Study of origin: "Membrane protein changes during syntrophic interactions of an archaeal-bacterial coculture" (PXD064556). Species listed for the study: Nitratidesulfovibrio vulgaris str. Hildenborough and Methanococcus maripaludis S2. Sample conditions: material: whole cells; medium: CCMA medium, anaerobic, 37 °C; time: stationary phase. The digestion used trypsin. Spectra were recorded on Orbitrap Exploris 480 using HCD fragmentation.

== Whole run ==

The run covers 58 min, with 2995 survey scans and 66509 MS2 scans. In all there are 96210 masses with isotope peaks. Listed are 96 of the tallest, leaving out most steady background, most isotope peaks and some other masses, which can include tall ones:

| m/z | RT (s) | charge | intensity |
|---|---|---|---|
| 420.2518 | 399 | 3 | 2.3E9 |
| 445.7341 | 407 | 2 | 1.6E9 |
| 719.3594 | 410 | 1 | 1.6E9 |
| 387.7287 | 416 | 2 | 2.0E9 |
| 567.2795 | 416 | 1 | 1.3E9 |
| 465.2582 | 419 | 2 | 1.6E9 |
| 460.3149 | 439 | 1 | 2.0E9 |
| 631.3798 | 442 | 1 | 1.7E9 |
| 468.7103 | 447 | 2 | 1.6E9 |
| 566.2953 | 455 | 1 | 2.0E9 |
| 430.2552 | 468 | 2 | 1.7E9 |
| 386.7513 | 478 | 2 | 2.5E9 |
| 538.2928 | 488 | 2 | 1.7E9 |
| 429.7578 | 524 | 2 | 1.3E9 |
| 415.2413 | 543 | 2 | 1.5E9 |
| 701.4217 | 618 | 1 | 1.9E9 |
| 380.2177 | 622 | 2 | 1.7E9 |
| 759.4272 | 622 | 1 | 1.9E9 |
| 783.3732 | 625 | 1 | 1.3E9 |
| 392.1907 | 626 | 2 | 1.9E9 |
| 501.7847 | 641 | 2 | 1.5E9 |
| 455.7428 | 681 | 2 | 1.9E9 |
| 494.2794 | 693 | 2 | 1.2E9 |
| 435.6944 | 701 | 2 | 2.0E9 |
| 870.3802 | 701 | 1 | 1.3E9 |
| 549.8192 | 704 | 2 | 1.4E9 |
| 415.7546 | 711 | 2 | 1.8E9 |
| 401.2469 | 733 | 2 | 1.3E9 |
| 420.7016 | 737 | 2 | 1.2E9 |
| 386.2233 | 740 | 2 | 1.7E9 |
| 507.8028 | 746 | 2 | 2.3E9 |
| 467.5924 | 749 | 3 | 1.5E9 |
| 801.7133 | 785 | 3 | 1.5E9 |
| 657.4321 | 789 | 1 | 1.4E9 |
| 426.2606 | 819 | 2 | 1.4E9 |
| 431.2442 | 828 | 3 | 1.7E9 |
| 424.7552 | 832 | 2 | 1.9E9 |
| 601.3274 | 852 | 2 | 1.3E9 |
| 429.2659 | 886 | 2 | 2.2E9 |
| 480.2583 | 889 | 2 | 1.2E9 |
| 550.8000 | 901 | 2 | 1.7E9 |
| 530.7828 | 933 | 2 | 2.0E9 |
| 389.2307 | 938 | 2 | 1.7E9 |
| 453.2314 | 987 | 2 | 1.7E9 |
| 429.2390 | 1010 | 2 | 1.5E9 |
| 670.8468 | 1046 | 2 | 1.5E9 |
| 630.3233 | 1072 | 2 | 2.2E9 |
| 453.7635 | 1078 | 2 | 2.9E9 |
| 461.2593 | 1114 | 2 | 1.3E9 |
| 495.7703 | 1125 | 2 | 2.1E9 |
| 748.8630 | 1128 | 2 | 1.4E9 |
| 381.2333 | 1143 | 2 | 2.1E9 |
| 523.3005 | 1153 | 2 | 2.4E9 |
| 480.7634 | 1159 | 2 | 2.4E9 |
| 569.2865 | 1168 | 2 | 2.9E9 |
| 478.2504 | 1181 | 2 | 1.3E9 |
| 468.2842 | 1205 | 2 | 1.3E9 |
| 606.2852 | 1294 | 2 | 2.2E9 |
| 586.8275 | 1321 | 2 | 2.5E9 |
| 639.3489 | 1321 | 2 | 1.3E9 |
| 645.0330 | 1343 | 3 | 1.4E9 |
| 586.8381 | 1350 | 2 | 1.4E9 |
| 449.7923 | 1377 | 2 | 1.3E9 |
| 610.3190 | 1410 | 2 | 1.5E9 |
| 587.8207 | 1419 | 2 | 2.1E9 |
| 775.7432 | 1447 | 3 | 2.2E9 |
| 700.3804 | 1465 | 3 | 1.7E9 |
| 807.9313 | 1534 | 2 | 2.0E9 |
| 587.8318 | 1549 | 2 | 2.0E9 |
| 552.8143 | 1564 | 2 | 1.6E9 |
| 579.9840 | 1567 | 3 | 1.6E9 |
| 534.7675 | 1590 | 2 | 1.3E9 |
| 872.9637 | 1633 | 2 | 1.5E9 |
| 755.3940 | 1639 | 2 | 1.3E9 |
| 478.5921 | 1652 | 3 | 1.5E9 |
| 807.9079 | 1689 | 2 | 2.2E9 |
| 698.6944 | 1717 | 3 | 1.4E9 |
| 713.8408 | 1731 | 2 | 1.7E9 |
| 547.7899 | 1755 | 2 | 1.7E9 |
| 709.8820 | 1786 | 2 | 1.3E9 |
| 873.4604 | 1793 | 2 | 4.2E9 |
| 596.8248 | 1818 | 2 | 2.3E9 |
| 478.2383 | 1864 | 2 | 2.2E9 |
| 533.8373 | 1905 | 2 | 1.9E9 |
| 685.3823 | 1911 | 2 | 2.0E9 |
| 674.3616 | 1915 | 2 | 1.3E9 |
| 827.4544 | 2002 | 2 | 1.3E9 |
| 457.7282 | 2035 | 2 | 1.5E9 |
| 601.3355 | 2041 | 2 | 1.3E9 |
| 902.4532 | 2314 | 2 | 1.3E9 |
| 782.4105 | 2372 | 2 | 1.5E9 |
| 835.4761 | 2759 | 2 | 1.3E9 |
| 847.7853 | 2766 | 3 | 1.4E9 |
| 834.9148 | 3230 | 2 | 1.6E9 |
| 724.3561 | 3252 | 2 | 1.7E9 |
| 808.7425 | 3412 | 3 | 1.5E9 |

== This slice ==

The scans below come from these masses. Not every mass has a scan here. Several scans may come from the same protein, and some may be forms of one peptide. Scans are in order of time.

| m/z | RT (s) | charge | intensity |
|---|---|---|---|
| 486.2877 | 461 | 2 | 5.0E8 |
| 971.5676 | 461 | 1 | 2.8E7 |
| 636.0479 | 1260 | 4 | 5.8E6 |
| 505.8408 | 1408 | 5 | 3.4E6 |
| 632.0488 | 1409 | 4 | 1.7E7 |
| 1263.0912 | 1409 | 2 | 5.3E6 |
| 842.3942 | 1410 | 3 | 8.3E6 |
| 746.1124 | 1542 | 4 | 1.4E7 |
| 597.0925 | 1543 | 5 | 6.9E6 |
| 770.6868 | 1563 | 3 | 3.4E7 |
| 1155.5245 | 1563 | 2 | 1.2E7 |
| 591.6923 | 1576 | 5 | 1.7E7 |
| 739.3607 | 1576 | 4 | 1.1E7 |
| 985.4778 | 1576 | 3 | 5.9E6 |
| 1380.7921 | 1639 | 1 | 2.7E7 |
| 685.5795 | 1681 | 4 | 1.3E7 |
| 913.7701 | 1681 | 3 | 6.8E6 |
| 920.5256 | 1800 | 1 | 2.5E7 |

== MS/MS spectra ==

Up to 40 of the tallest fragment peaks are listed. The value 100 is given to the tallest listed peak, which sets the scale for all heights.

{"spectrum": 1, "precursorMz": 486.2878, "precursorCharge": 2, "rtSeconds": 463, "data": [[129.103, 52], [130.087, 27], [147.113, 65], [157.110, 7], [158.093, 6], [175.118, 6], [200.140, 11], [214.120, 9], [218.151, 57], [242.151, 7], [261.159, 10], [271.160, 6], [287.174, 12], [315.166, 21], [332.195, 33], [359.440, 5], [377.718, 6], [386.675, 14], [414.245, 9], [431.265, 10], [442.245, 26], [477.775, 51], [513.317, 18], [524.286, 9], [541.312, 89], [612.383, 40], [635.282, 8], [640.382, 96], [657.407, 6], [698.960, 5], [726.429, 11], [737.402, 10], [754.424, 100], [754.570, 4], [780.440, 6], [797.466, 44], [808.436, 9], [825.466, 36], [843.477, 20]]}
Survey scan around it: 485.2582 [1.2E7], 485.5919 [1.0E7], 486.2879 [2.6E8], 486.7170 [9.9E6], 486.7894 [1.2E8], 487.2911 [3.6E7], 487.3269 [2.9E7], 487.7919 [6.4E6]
Proposed sequence: RGEVVVNAK
Probability: 0.99
Source protein: F420-dependent formate dehydrogenase 1 subunit alpha (fdhA1, Q6LXQ1, Methanococcus maripaludis)
Peak identities: y1-H2O = 129.10; y1-NH3 = 130.09; y1 = 147.11; y2-H2O = 200.14; int(VN) = 214.12; y2 = 218.15; b5++ = 271.16; y3-NH3 = 315.17; y3 = 332.20; b7++ = 377.72; a4 = 414.25; y4 = 431.27; b4 = 442.25; p-NH3++ = 477.78; a5 = 513.32; b5-NH3 = 524.29; b5 = 541.31; a6 = 612.38; b6 = 640.38; a7 = 726.43; b7-NH3 = 737.40; b7 = 754.42; a8 = 797.47; b8-NH3 = 808.44; b8 = 825.47

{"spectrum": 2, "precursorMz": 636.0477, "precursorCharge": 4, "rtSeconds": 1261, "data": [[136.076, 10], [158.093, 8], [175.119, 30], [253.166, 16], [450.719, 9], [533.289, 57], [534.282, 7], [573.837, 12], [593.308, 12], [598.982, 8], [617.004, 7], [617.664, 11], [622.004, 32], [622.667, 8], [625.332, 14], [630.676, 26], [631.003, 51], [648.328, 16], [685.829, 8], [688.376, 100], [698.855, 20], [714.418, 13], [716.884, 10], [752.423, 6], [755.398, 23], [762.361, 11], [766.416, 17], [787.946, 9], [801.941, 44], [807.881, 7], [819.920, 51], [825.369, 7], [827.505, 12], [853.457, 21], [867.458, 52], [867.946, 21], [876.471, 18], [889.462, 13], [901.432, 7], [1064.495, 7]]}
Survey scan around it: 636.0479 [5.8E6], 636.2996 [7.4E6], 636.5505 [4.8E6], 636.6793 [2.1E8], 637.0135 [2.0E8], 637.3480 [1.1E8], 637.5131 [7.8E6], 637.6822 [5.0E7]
Proposed sequence: SKHM(ox)ADEINEGFVEIHPEDAEK
Probability: 0.60
Other candidates: none of these (0.40)
Source protein: F420-dependent formate dehydrogenase 1 subunit alpha (fdhA1, Q6LXQ1, Methanococcus maripaludis), if the peptide is right
Peak identities: y11-H2O++ = 648.33; y12++ = 685.83; y7 = 825.37

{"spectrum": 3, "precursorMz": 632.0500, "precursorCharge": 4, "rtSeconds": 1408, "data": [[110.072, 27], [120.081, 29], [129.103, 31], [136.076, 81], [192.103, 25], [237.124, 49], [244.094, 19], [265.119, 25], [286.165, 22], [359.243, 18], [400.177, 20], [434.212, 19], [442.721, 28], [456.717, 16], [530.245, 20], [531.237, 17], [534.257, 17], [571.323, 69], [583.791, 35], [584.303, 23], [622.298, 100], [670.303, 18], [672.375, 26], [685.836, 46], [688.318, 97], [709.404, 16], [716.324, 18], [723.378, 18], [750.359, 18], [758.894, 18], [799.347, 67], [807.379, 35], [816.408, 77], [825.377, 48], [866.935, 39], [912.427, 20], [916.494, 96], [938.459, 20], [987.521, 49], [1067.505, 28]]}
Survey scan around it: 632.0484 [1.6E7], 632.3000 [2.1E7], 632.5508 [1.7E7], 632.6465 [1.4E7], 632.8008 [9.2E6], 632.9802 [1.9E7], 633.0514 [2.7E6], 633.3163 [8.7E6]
Proposed sequence: SKHMADEINEGFVEIHPEDAEK
Probability: 0.90
Source protein: F420-dependent formate dehydrogenase 1 subunit alpha (fdhA1, Q6LXQ1, Methanococcus maripaludis)
Peak identities: immonium H = 110.07; immonium F = 120.08; y1-H2O = 129.10; b7++ = 400.18; b8++ = 456.72; y9++ = 534.26; y10++ = 583.79; b6 = 670.30; y12++ = 685.84; y6 = 688.32; y13++ = 750.36; b7 = 799.35; y14++ = 807.38; y7 = 825.38; b8 = 912.43; y8 = 938.46; y9 = 1067.51
Probable second peptide in the scan: YTDATNDKAPFTPDALR [z=3] - b2 = 265.12; y3 = 359.24; y5 = 571.32; y6 = 672.38; y8 = 916.49

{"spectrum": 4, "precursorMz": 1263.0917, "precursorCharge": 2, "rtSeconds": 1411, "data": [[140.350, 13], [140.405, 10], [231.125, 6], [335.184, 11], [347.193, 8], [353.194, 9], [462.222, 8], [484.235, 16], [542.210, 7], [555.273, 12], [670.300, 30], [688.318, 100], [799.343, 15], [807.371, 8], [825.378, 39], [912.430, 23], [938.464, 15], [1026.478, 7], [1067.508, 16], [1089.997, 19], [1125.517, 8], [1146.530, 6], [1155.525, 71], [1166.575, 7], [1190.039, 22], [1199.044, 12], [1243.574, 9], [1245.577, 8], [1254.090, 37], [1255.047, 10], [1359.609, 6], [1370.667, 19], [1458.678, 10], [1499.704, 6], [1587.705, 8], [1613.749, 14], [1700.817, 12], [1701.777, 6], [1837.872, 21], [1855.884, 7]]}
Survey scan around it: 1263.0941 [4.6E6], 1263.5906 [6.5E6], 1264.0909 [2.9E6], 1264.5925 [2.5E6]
The same neutral mass as scan 3, at another charge and at about the same time. The peaks in common include that scan's b6, b7, b8, y6, y7, y8, y9 and y14++.
Proposed sequence: SKHMADEINEGFVEIHPEDAEK
Probability: 0.99
Source protein: F420-dependent formate dehydrogenase 1 subunit alpha (fdhA1, Q6LXQ1, Methanococcus maripaludis)
Peak identities: b3-H2O = 335.18; y3 = 347.19; b3 = 353.19; y4 = 462.22; b4 = 484.24; int(PEDAE) = 542.21; b5 = 555.27; b6 = 670.30; y6 = 688.32; b7 = 799.34; y14++ = 807.37; y7 = 825.38; b8 = 912.43; y8 = 938.46; b9 = 1026.48; y9 = 1067.51; b19++ = 1090.00; b20++ = 1125.52; y20-H2O++ = 1146.53; b10 = 1155.53; y10 = 1166.58; b21++ = 1190.04; p-H2O++ = 1254.09; b12 = 1359.61; y12 = 1370.67; b13 = 1458.68; y13 = 1499.70; b14 = 1587.71; y14 = 1613.75; b15 = 1700.82; b16 = 1837.87; y16 = 1855.88

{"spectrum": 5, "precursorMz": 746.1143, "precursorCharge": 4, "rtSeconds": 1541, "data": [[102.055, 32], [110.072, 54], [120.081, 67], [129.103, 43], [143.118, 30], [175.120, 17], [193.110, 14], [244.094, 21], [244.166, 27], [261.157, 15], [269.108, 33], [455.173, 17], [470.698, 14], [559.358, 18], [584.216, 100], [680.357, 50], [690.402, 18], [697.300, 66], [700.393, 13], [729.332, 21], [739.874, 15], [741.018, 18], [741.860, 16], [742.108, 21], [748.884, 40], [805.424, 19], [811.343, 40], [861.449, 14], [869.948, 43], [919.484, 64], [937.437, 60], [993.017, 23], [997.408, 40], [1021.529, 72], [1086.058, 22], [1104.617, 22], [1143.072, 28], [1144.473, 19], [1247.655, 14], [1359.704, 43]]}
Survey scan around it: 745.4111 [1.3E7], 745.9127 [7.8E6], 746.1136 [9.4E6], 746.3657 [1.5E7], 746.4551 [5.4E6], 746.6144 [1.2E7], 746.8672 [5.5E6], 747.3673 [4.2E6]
Proposed sequence: HMADEINEGFVEIHPEDAEKMGIKNK
Probability: 0.99
Source protein: F420-dependent formate dehydrogenase 1 subunit alpha (fdhA1, Q6LXQ1, Methanococcus maripaludis)
Peak identities: immonium E = 102.06; immonium H = 110.07; immonium F = 120.08; y1-H2O = 129.10; int(NE) = 244.09; y2 = 261.16; b2 = 269.11; b4 = 455.17; b8++ = 470.70; y5 = 559.36; b5 = 584.22; y12++ = 680.36; y6 = 690.40; b6 = 697.30; y13-H2O++ = 739.87; p-NH3++++ = 741.86; p-NH3++++ M+1 = 742.11; y13++ = 748.88; y14++ = 805.42; b7 = 811.34; y15++ = 869.95; y16++ = 919.48; y17++ = 993.02; b9 = 997.41; y18++ = 1021.53; y19++ = 1086.06; y20++ = 1143.07; b10 = 1144.47; y12 = 1359.70

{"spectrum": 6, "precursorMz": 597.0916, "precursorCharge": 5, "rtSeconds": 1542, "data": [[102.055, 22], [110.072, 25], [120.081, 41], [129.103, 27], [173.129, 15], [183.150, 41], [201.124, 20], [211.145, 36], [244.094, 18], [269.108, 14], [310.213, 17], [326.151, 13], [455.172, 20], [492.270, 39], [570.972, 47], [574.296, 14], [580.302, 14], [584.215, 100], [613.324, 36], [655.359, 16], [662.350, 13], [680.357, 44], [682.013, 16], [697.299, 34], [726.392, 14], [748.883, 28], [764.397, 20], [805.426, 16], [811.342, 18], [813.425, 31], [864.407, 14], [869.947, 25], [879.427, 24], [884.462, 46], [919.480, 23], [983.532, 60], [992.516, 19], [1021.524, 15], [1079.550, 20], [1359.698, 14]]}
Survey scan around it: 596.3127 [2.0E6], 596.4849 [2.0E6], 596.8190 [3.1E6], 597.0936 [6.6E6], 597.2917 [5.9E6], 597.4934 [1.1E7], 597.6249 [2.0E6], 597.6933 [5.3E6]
Same neutral mass as scan 5, in a different charge state and at about the same time. Recurring here: that scan's b7, y12, y12++, y13++, y14++, y15++, y16++ and y18++.
Proposed sequence: HMADEINEGFVEIHPEDAEKMGIKNK
Probability: 0.90
Source protein: F420-dependent formate dehydrogenase 1 subunit alpha (fdhA1, Q6LXQ1, Methanococcus maripaludis)
Peak identities: immonium E = 102.06; immonium H = 110.07; immonium F = 120.08; y1-H2O = 129.10; int(NE) = 244.09; b2 = 269.11; b4 = 455.17; y15+++ = 580.30; b5 = 584.22; y16+++ = 613.32; y17+++ = 662.35; y12++ = 680.36; b6 = 697.30; y13++ = 748.88; y14++ = 805.43; b7 = 811.34; y15++ = 869.95; y16++ = 919.48; y18++ = 1021.52; y12 = 1359.70

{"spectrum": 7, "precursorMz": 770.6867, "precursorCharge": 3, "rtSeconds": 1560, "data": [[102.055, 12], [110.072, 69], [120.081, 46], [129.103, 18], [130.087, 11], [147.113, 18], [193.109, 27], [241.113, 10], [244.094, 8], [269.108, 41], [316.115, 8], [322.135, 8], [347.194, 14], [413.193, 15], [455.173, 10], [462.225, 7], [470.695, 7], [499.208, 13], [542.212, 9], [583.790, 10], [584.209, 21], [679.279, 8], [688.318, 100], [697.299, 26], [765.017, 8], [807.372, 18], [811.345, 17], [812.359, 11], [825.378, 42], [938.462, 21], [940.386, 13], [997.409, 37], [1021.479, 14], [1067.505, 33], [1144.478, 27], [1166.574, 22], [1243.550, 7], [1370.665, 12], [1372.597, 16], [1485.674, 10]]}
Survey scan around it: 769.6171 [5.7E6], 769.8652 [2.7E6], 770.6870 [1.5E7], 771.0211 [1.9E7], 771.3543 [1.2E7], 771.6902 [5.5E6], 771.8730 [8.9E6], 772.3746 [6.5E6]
Relative to scan 4, this peptide measures about 215.13 Da lighter. Recurring here: scan 4's y4, y6, y7, y8, y9, y10, y12 and y14++. Shifted by that mass: scan 4's b4 to 269.11 (b2 here), b6 to 455.17 (b4 here), b8 to 697.30 (b6 here), b9 to 811.35 (b7 here), b10 to 940.39 (b8 here).
Proposed sequence: HMADEINEGFVEIHPEDAEK
Probability: 0.99
Source protein: F420-dependent formate dehydrogenase 1 subunit alpha (fdhA1, Q6LXQ1, Methanococcus maripaludis)
Peak identities: immonium E = 102.06; immonium H = 110.07; immonium F = 120.08; y1-H2O = 129.10; y1-NH3 = 130.09; y1 = 147.11; a2 = 241.11; int(NE) = 244.09; b2 = 269.11; int(ADE) = 316.12; b3-H2O = 322.14; y3 = 347.19; y7++ = 413.19; b4 = 455.17; y4 = 462.23; b8++ = 470.70; b9++ = 499.21; int(PEDAE) = 542.21; y10++ = 583.79; y6 = 688.32; b6 = 697.30; p-NH3+++ = 765.02; y14++ = 807.37; b7 = 811.35; y7 = 825.38; y8 = 938.46; b8 = 940.39; b9 = 997.41; y18++ = 1021.48; y9 = 1067.51; b10 = 1144.48; y10 = 1166.57; b11 = 1243.55; y12 = 1370.67; b12 = 1372.60; b13 = 1485.67

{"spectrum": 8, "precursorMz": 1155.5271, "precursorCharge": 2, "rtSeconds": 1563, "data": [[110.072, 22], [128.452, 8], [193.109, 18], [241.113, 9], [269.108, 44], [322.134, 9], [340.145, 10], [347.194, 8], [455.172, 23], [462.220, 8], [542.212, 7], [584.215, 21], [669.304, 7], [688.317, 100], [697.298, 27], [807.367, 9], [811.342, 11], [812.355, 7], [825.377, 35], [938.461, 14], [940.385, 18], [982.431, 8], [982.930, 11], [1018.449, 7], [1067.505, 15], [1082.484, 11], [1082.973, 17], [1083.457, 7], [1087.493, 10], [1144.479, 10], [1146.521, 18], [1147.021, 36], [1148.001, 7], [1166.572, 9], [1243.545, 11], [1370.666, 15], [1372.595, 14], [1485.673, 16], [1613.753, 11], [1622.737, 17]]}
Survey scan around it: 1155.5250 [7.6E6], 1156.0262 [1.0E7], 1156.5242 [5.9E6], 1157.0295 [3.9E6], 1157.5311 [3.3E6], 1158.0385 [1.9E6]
The same neutral mass as scan 7, in a different charge state and at about the same time. The peaks in common include that scan's y3, y4, y6, y7, y8, y9, y10 and y12.
Proposed sequence: HMADEINEGFVEIHPEDAEK
Probability: 0.99
Source protein: F420-dependent formate dehydrogenase 1 subunit alpha (fdhA1, Q6LXQ1, Methanococcus maripaludis)
Peak identities: immonium H = 110.07; a2 = 241.11; b2 = 269.11; b3-H2O = 322.13; b3 = 340.15; y3 = 347.19; b4 = 455.17; y4 = 462.22; int(PEDAE) = 542.21; b5 = 584.22; a6 = 669.30; y6 = 688.32; b6 = 697.30; b7 = 811.34; y7 = 825.38; y8 = 938.46; b8 = 940.39; b17++ = 982.43; b17++ M+1 = 982.93; y9 = 1067.51; b10 = 1144.48; p-H2O++ = 1146.52; p-NH3++ = 1147.02; y10 = 1166.57; b11 = 1243.55; y12 = 1370.67; b12 = 1372.60; b13 = 1485.67; y14 = 1613.75; b14 = 1622.74

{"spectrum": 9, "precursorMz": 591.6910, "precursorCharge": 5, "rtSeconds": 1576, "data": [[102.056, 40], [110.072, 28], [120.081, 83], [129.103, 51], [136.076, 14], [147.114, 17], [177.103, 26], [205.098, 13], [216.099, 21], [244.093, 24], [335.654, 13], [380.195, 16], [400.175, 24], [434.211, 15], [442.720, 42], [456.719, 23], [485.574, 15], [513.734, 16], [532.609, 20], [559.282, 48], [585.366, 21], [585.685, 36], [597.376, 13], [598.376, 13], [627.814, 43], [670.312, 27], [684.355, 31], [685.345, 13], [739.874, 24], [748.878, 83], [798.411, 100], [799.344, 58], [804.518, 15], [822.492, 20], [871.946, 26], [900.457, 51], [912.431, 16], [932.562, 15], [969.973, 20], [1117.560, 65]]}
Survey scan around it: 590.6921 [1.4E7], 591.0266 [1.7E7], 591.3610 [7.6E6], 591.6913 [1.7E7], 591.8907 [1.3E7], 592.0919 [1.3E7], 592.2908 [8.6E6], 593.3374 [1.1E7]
Against scan 3, this peptide measures about 429.25 Da heavier. The peaks in common include that scan's b7, b7++, b8 and b8++. Moved by the same mass, divided by the ion's charge: scan 3's y6 to 1117.56 (y10 here), y9++ to 748.88 (y13++ here), y10++ to 798.41 (y14++ here), y12++ to 900.46 (y16++ here).
Proposed sequence: SKHMADEINEGFVEIHPEDAEKMGIK
Probability: 0.99
Source protein: F420-dependent formate dehydrogenase 1 subunit alpha (fdhA1, Q6LXQ1, Methanococcus maripaludis)
Peak identities: immonium E = 102.06; immonium H = 110.07; immonium F = 120.08; y1-H2O = 129.10; y1 = 147.11; b3++ = 177.10; int(GF) = 205.10; int(NE-CO) = 216.10; int(NE) = 244.09; b6++ = 335.65; int(EIH) = 380.20; b7++ = 400.18; b8++ = 456.72; b9++ = 513.73; y14+++ = 532.61; y10++ = 559.28; y11++ = 627.81; int(PEDAEK) = 670.31; y12++ = 684.36; y13-H2O++ = 739.87; y13++ = 748.88; y14++ = 798.41; b7 = 799.34; y15++ = 871.95; y16++ = 900.46; b8 = 912.43; y10 = 1117.56

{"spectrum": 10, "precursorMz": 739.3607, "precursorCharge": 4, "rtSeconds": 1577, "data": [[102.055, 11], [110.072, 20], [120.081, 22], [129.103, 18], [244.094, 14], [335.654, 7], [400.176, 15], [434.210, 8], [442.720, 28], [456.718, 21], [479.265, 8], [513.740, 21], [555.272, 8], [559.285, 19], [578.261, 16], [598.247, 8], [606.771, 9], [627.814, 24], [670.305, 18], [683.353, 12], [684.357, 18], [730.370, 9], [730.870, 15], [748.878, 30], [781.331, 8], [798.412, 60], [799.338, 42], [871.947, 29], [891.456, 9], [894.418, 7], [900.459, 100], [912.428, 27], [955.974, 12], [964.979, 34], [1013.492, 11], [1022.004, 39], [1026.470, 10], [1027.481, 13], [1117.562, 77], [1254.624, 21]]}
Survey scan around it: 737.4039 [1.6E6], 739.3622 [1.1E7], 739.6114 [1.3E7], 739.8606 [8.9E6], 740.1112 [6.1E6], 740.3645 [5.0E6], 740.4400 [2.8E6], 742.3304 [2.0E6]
The same neutral mass as scan 9, in a different charge state and at about the same time. The peaks in common include that scan's y10, y10++, y11++, y12++, y13++, y14++, y15++ and y16++.
Proposed sequence: SKHMADEINEGFVEIHPEDAEKMGIK
Probability: 0.99
Source protein: F420-dependent formate dehydrogenase 1 subunit alpha (fdhA1, Q6LXQ1, Methanococcus maripaludis)
Peak identities: immonium E = 102.06; immonium H = 110.07; immonium F = 120.08; y1-H2O = 129.10; int(NE) = 244.09; b6++ = 335.65; b7++ = 400.18; b8++ = 456.72; int(VEIH) = 479.27; b9++ = 513.74; b5 = 555.27; y10++ = 559.29; b10++ = 578.26; b11++ = 606.77; y11++ = 627.81; b6 = 670.31; y12++ = 684.36; y13++ = 748.88; b7-H2O = 781.33; y14++ = 798.41; b7 = 799.34; y15++ = 871.95; b8-H2O = 894.42; y16++ = 900.46; b8 = 912.43; y17-H2O++ = 955.97; y17++ = 964.98; y18-NH3++ = 1013.49; y18++ = 1022.00; b9 = 1026.47; b9 M+1 = 1027.48; y10 = 1117.56; y11 = 1254.62

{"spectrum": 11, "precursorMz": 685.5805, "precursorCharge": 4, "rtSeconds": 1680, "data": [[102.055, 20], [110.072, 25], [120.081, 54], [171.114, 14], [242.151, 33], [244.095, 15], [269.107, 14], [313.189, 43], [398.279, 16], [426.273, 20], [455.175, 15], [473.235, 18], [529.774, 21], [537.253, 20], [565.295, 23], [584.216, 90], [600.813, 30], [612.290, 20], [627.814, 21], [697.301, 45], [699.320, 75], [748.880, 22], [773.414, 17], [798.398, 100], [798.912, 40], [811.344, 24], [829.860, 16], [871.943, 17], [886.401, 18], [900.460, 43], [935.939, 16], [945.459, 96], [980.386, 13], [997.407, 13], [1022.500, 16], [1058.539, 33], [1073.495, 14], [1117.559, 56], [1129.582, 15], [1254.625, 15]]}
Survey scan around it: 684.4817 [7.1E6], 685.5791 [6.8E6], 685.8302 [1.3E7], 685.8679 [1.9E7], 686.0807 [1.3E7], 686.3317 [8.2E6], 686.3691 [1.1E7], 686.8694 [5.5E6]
Relative to scan 10, this peptide measures about 215.12 Da lighter. Recurring here: that scan's y10, y11, y11++, y13++, y15++ and y16++. Moved by the same mass: scan 10's b6 to 455.18 (b4 here), b7 to 584.22 (b5 here), b8 to 697.30 (b6 here), b9 to 811.34 (b7 here).
Proposed sequence: HMADEINEGFVEIHPEDAEKMGIK
Probability: 0.90
Source protein: F420-dependent formate dehydrogenase 1 subunit alpha (fdhA1, Q6LXQ1, Methanococcus maripaludis)
Peak identities: immonium E = 102.06; immonium H = 110.07; immonium F = 120.08; int(NE) = 244.10; b2 = 269.11; b4 = 455.18; b5 = 584.22; y11++ = 627.81; b6 = 697.30; y13++ = 748.88; b7 = 811.34; y15++ = 871.94; y16++ = 900.46; b9-NH3 = 980.39; b9 = 997.41; y10 = 1117.56; y11 = 1254.63
Probable second peptide in the scan: GLAALFVSHDANR [z=2] - b2 = 171.11; b3 = 242.15; b4 = 313.19; b5 = 426.27; y5 = 612.29; y6 = 699.32; y8 = 945.46; y9 = 1058.54; y10 = 1129.58

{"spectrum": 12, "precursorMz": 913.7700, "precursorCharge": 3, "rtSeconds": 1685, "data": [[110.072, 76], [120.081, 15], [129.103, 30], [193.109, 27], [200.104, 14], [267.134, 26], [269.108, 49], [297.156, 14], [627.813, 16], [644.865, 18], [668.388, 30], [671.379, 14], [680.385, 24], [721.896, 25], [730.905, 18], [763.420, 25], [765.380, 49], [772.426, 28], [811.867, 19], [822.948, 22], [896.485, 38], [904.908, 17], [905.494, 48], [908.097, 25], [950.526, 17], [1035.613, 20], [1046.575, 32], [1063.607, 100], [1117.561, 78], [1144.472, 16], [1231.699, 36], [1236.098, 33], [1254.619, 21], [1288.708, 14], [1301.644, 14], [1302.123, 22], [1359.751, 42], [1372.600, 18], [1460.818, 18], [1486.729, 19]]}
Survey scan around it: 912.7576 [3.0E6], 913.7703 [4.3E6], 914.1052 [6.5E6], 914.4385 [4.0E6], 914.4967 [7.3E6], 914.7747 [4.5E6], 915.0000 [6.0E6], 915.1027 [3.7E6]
Same neutral mass as scan 11, at another charge and at about the same time. Recurring here: scan 11's b2, y10, y11 and y11++.
Proposed sequence: HMADEINEGFVEIHPEDAEKMGIK
Probability: 0.60
Other candidates: none of these (0.40)
Source protein: F420-dependent formate dehydrogenase 1 subunit alpha (fdhA1, Q6LXQ1, Methanococcus maripaludis), if the peptide is right
Peak identities: immonium H = 110.07; immonium F = 120.08; y1-H2O = 129.10; b2 = 269.11; y11++ = 627.81; b14++ = 811.87; p-NH3+++ = 908.10; y10 = 1117.56; b10 = 1144.47; y22++ = 1236.10; y11 = 1254.62; b12 = 1372.60

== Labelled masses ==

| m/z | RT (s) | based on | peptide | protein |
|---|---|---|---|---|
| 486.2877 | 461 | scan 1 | RGEVVVNAK | fdhA1 |
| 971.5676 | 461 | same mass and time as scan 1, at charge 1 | RGEVVVNAK | fdhA1 |
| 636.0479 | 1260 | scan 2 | SKHM(ox)ADEINEGFVEIHPEDAEK (uncertain) | fdhA1, if the peptide is right |
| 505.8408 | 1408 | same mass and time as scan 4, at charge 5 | SKHMADEINEGFVEIHPEDAEK | fdhA1 |
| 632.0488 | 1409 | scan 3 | SKHMADEINEGFVEIHPEDAEK | fdhA1 |
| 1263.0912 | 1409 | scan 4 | SKHMADEINEGFVEIHPEDAEK | fdhA1 |
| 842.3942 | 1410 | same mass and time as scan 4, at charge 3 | SKHMADEINEGFVEIHPEDAEK | fdhA1 |
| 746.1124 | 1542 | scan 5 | HMADEINEGFVEIHPEDAEKMGIKNK | fdhA1 |
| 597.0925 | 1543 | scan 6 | HMADEINEGFVEIHPEDAEKMGIKNK | fdhA1 |
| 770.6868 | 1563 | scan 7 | HMADEINEGFVEIHPEDAEK | fdhA1 |
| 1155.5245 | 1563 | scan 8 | HMADEINEGFVEIHPEDAEK | fdhA1 |
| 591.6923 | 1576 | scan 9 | SKHMADEINEGFVEIHPEDAEKMGIK | fdhA1 |
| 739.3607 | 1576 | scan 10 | SKHMADEINEGFVEIHPEDAEKMGIK | fdhA1 |
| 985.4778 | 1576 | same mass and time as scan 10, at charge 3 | SKHMADEINEGFVEIHPEDAEKMGIK | fdhA1 |
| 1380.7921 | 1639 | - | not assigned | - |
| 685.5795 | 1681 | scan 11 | HMADEINEGFVEIHPEDAEKMGIK | fdhA1 |
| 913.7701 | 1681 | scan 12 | HMADEINEGFVEIHPEDAEKMGIK (uncertain) | fdhA1, if the peptide is right |
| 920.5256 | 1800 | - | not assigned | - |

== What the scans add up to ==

- Scans 1, 3, 4, 5, 6, 7, 8, 9, 10 and 11: 6 peptides of F420-dependent formate dehydrogenase 1 subunit alpha (fdhA1, Q6LXQ1, Methanococcus maripaludis). These scans cover residues 582-609 and 618-626 of its 674 residues. Scans 2 and 12 may belong here too.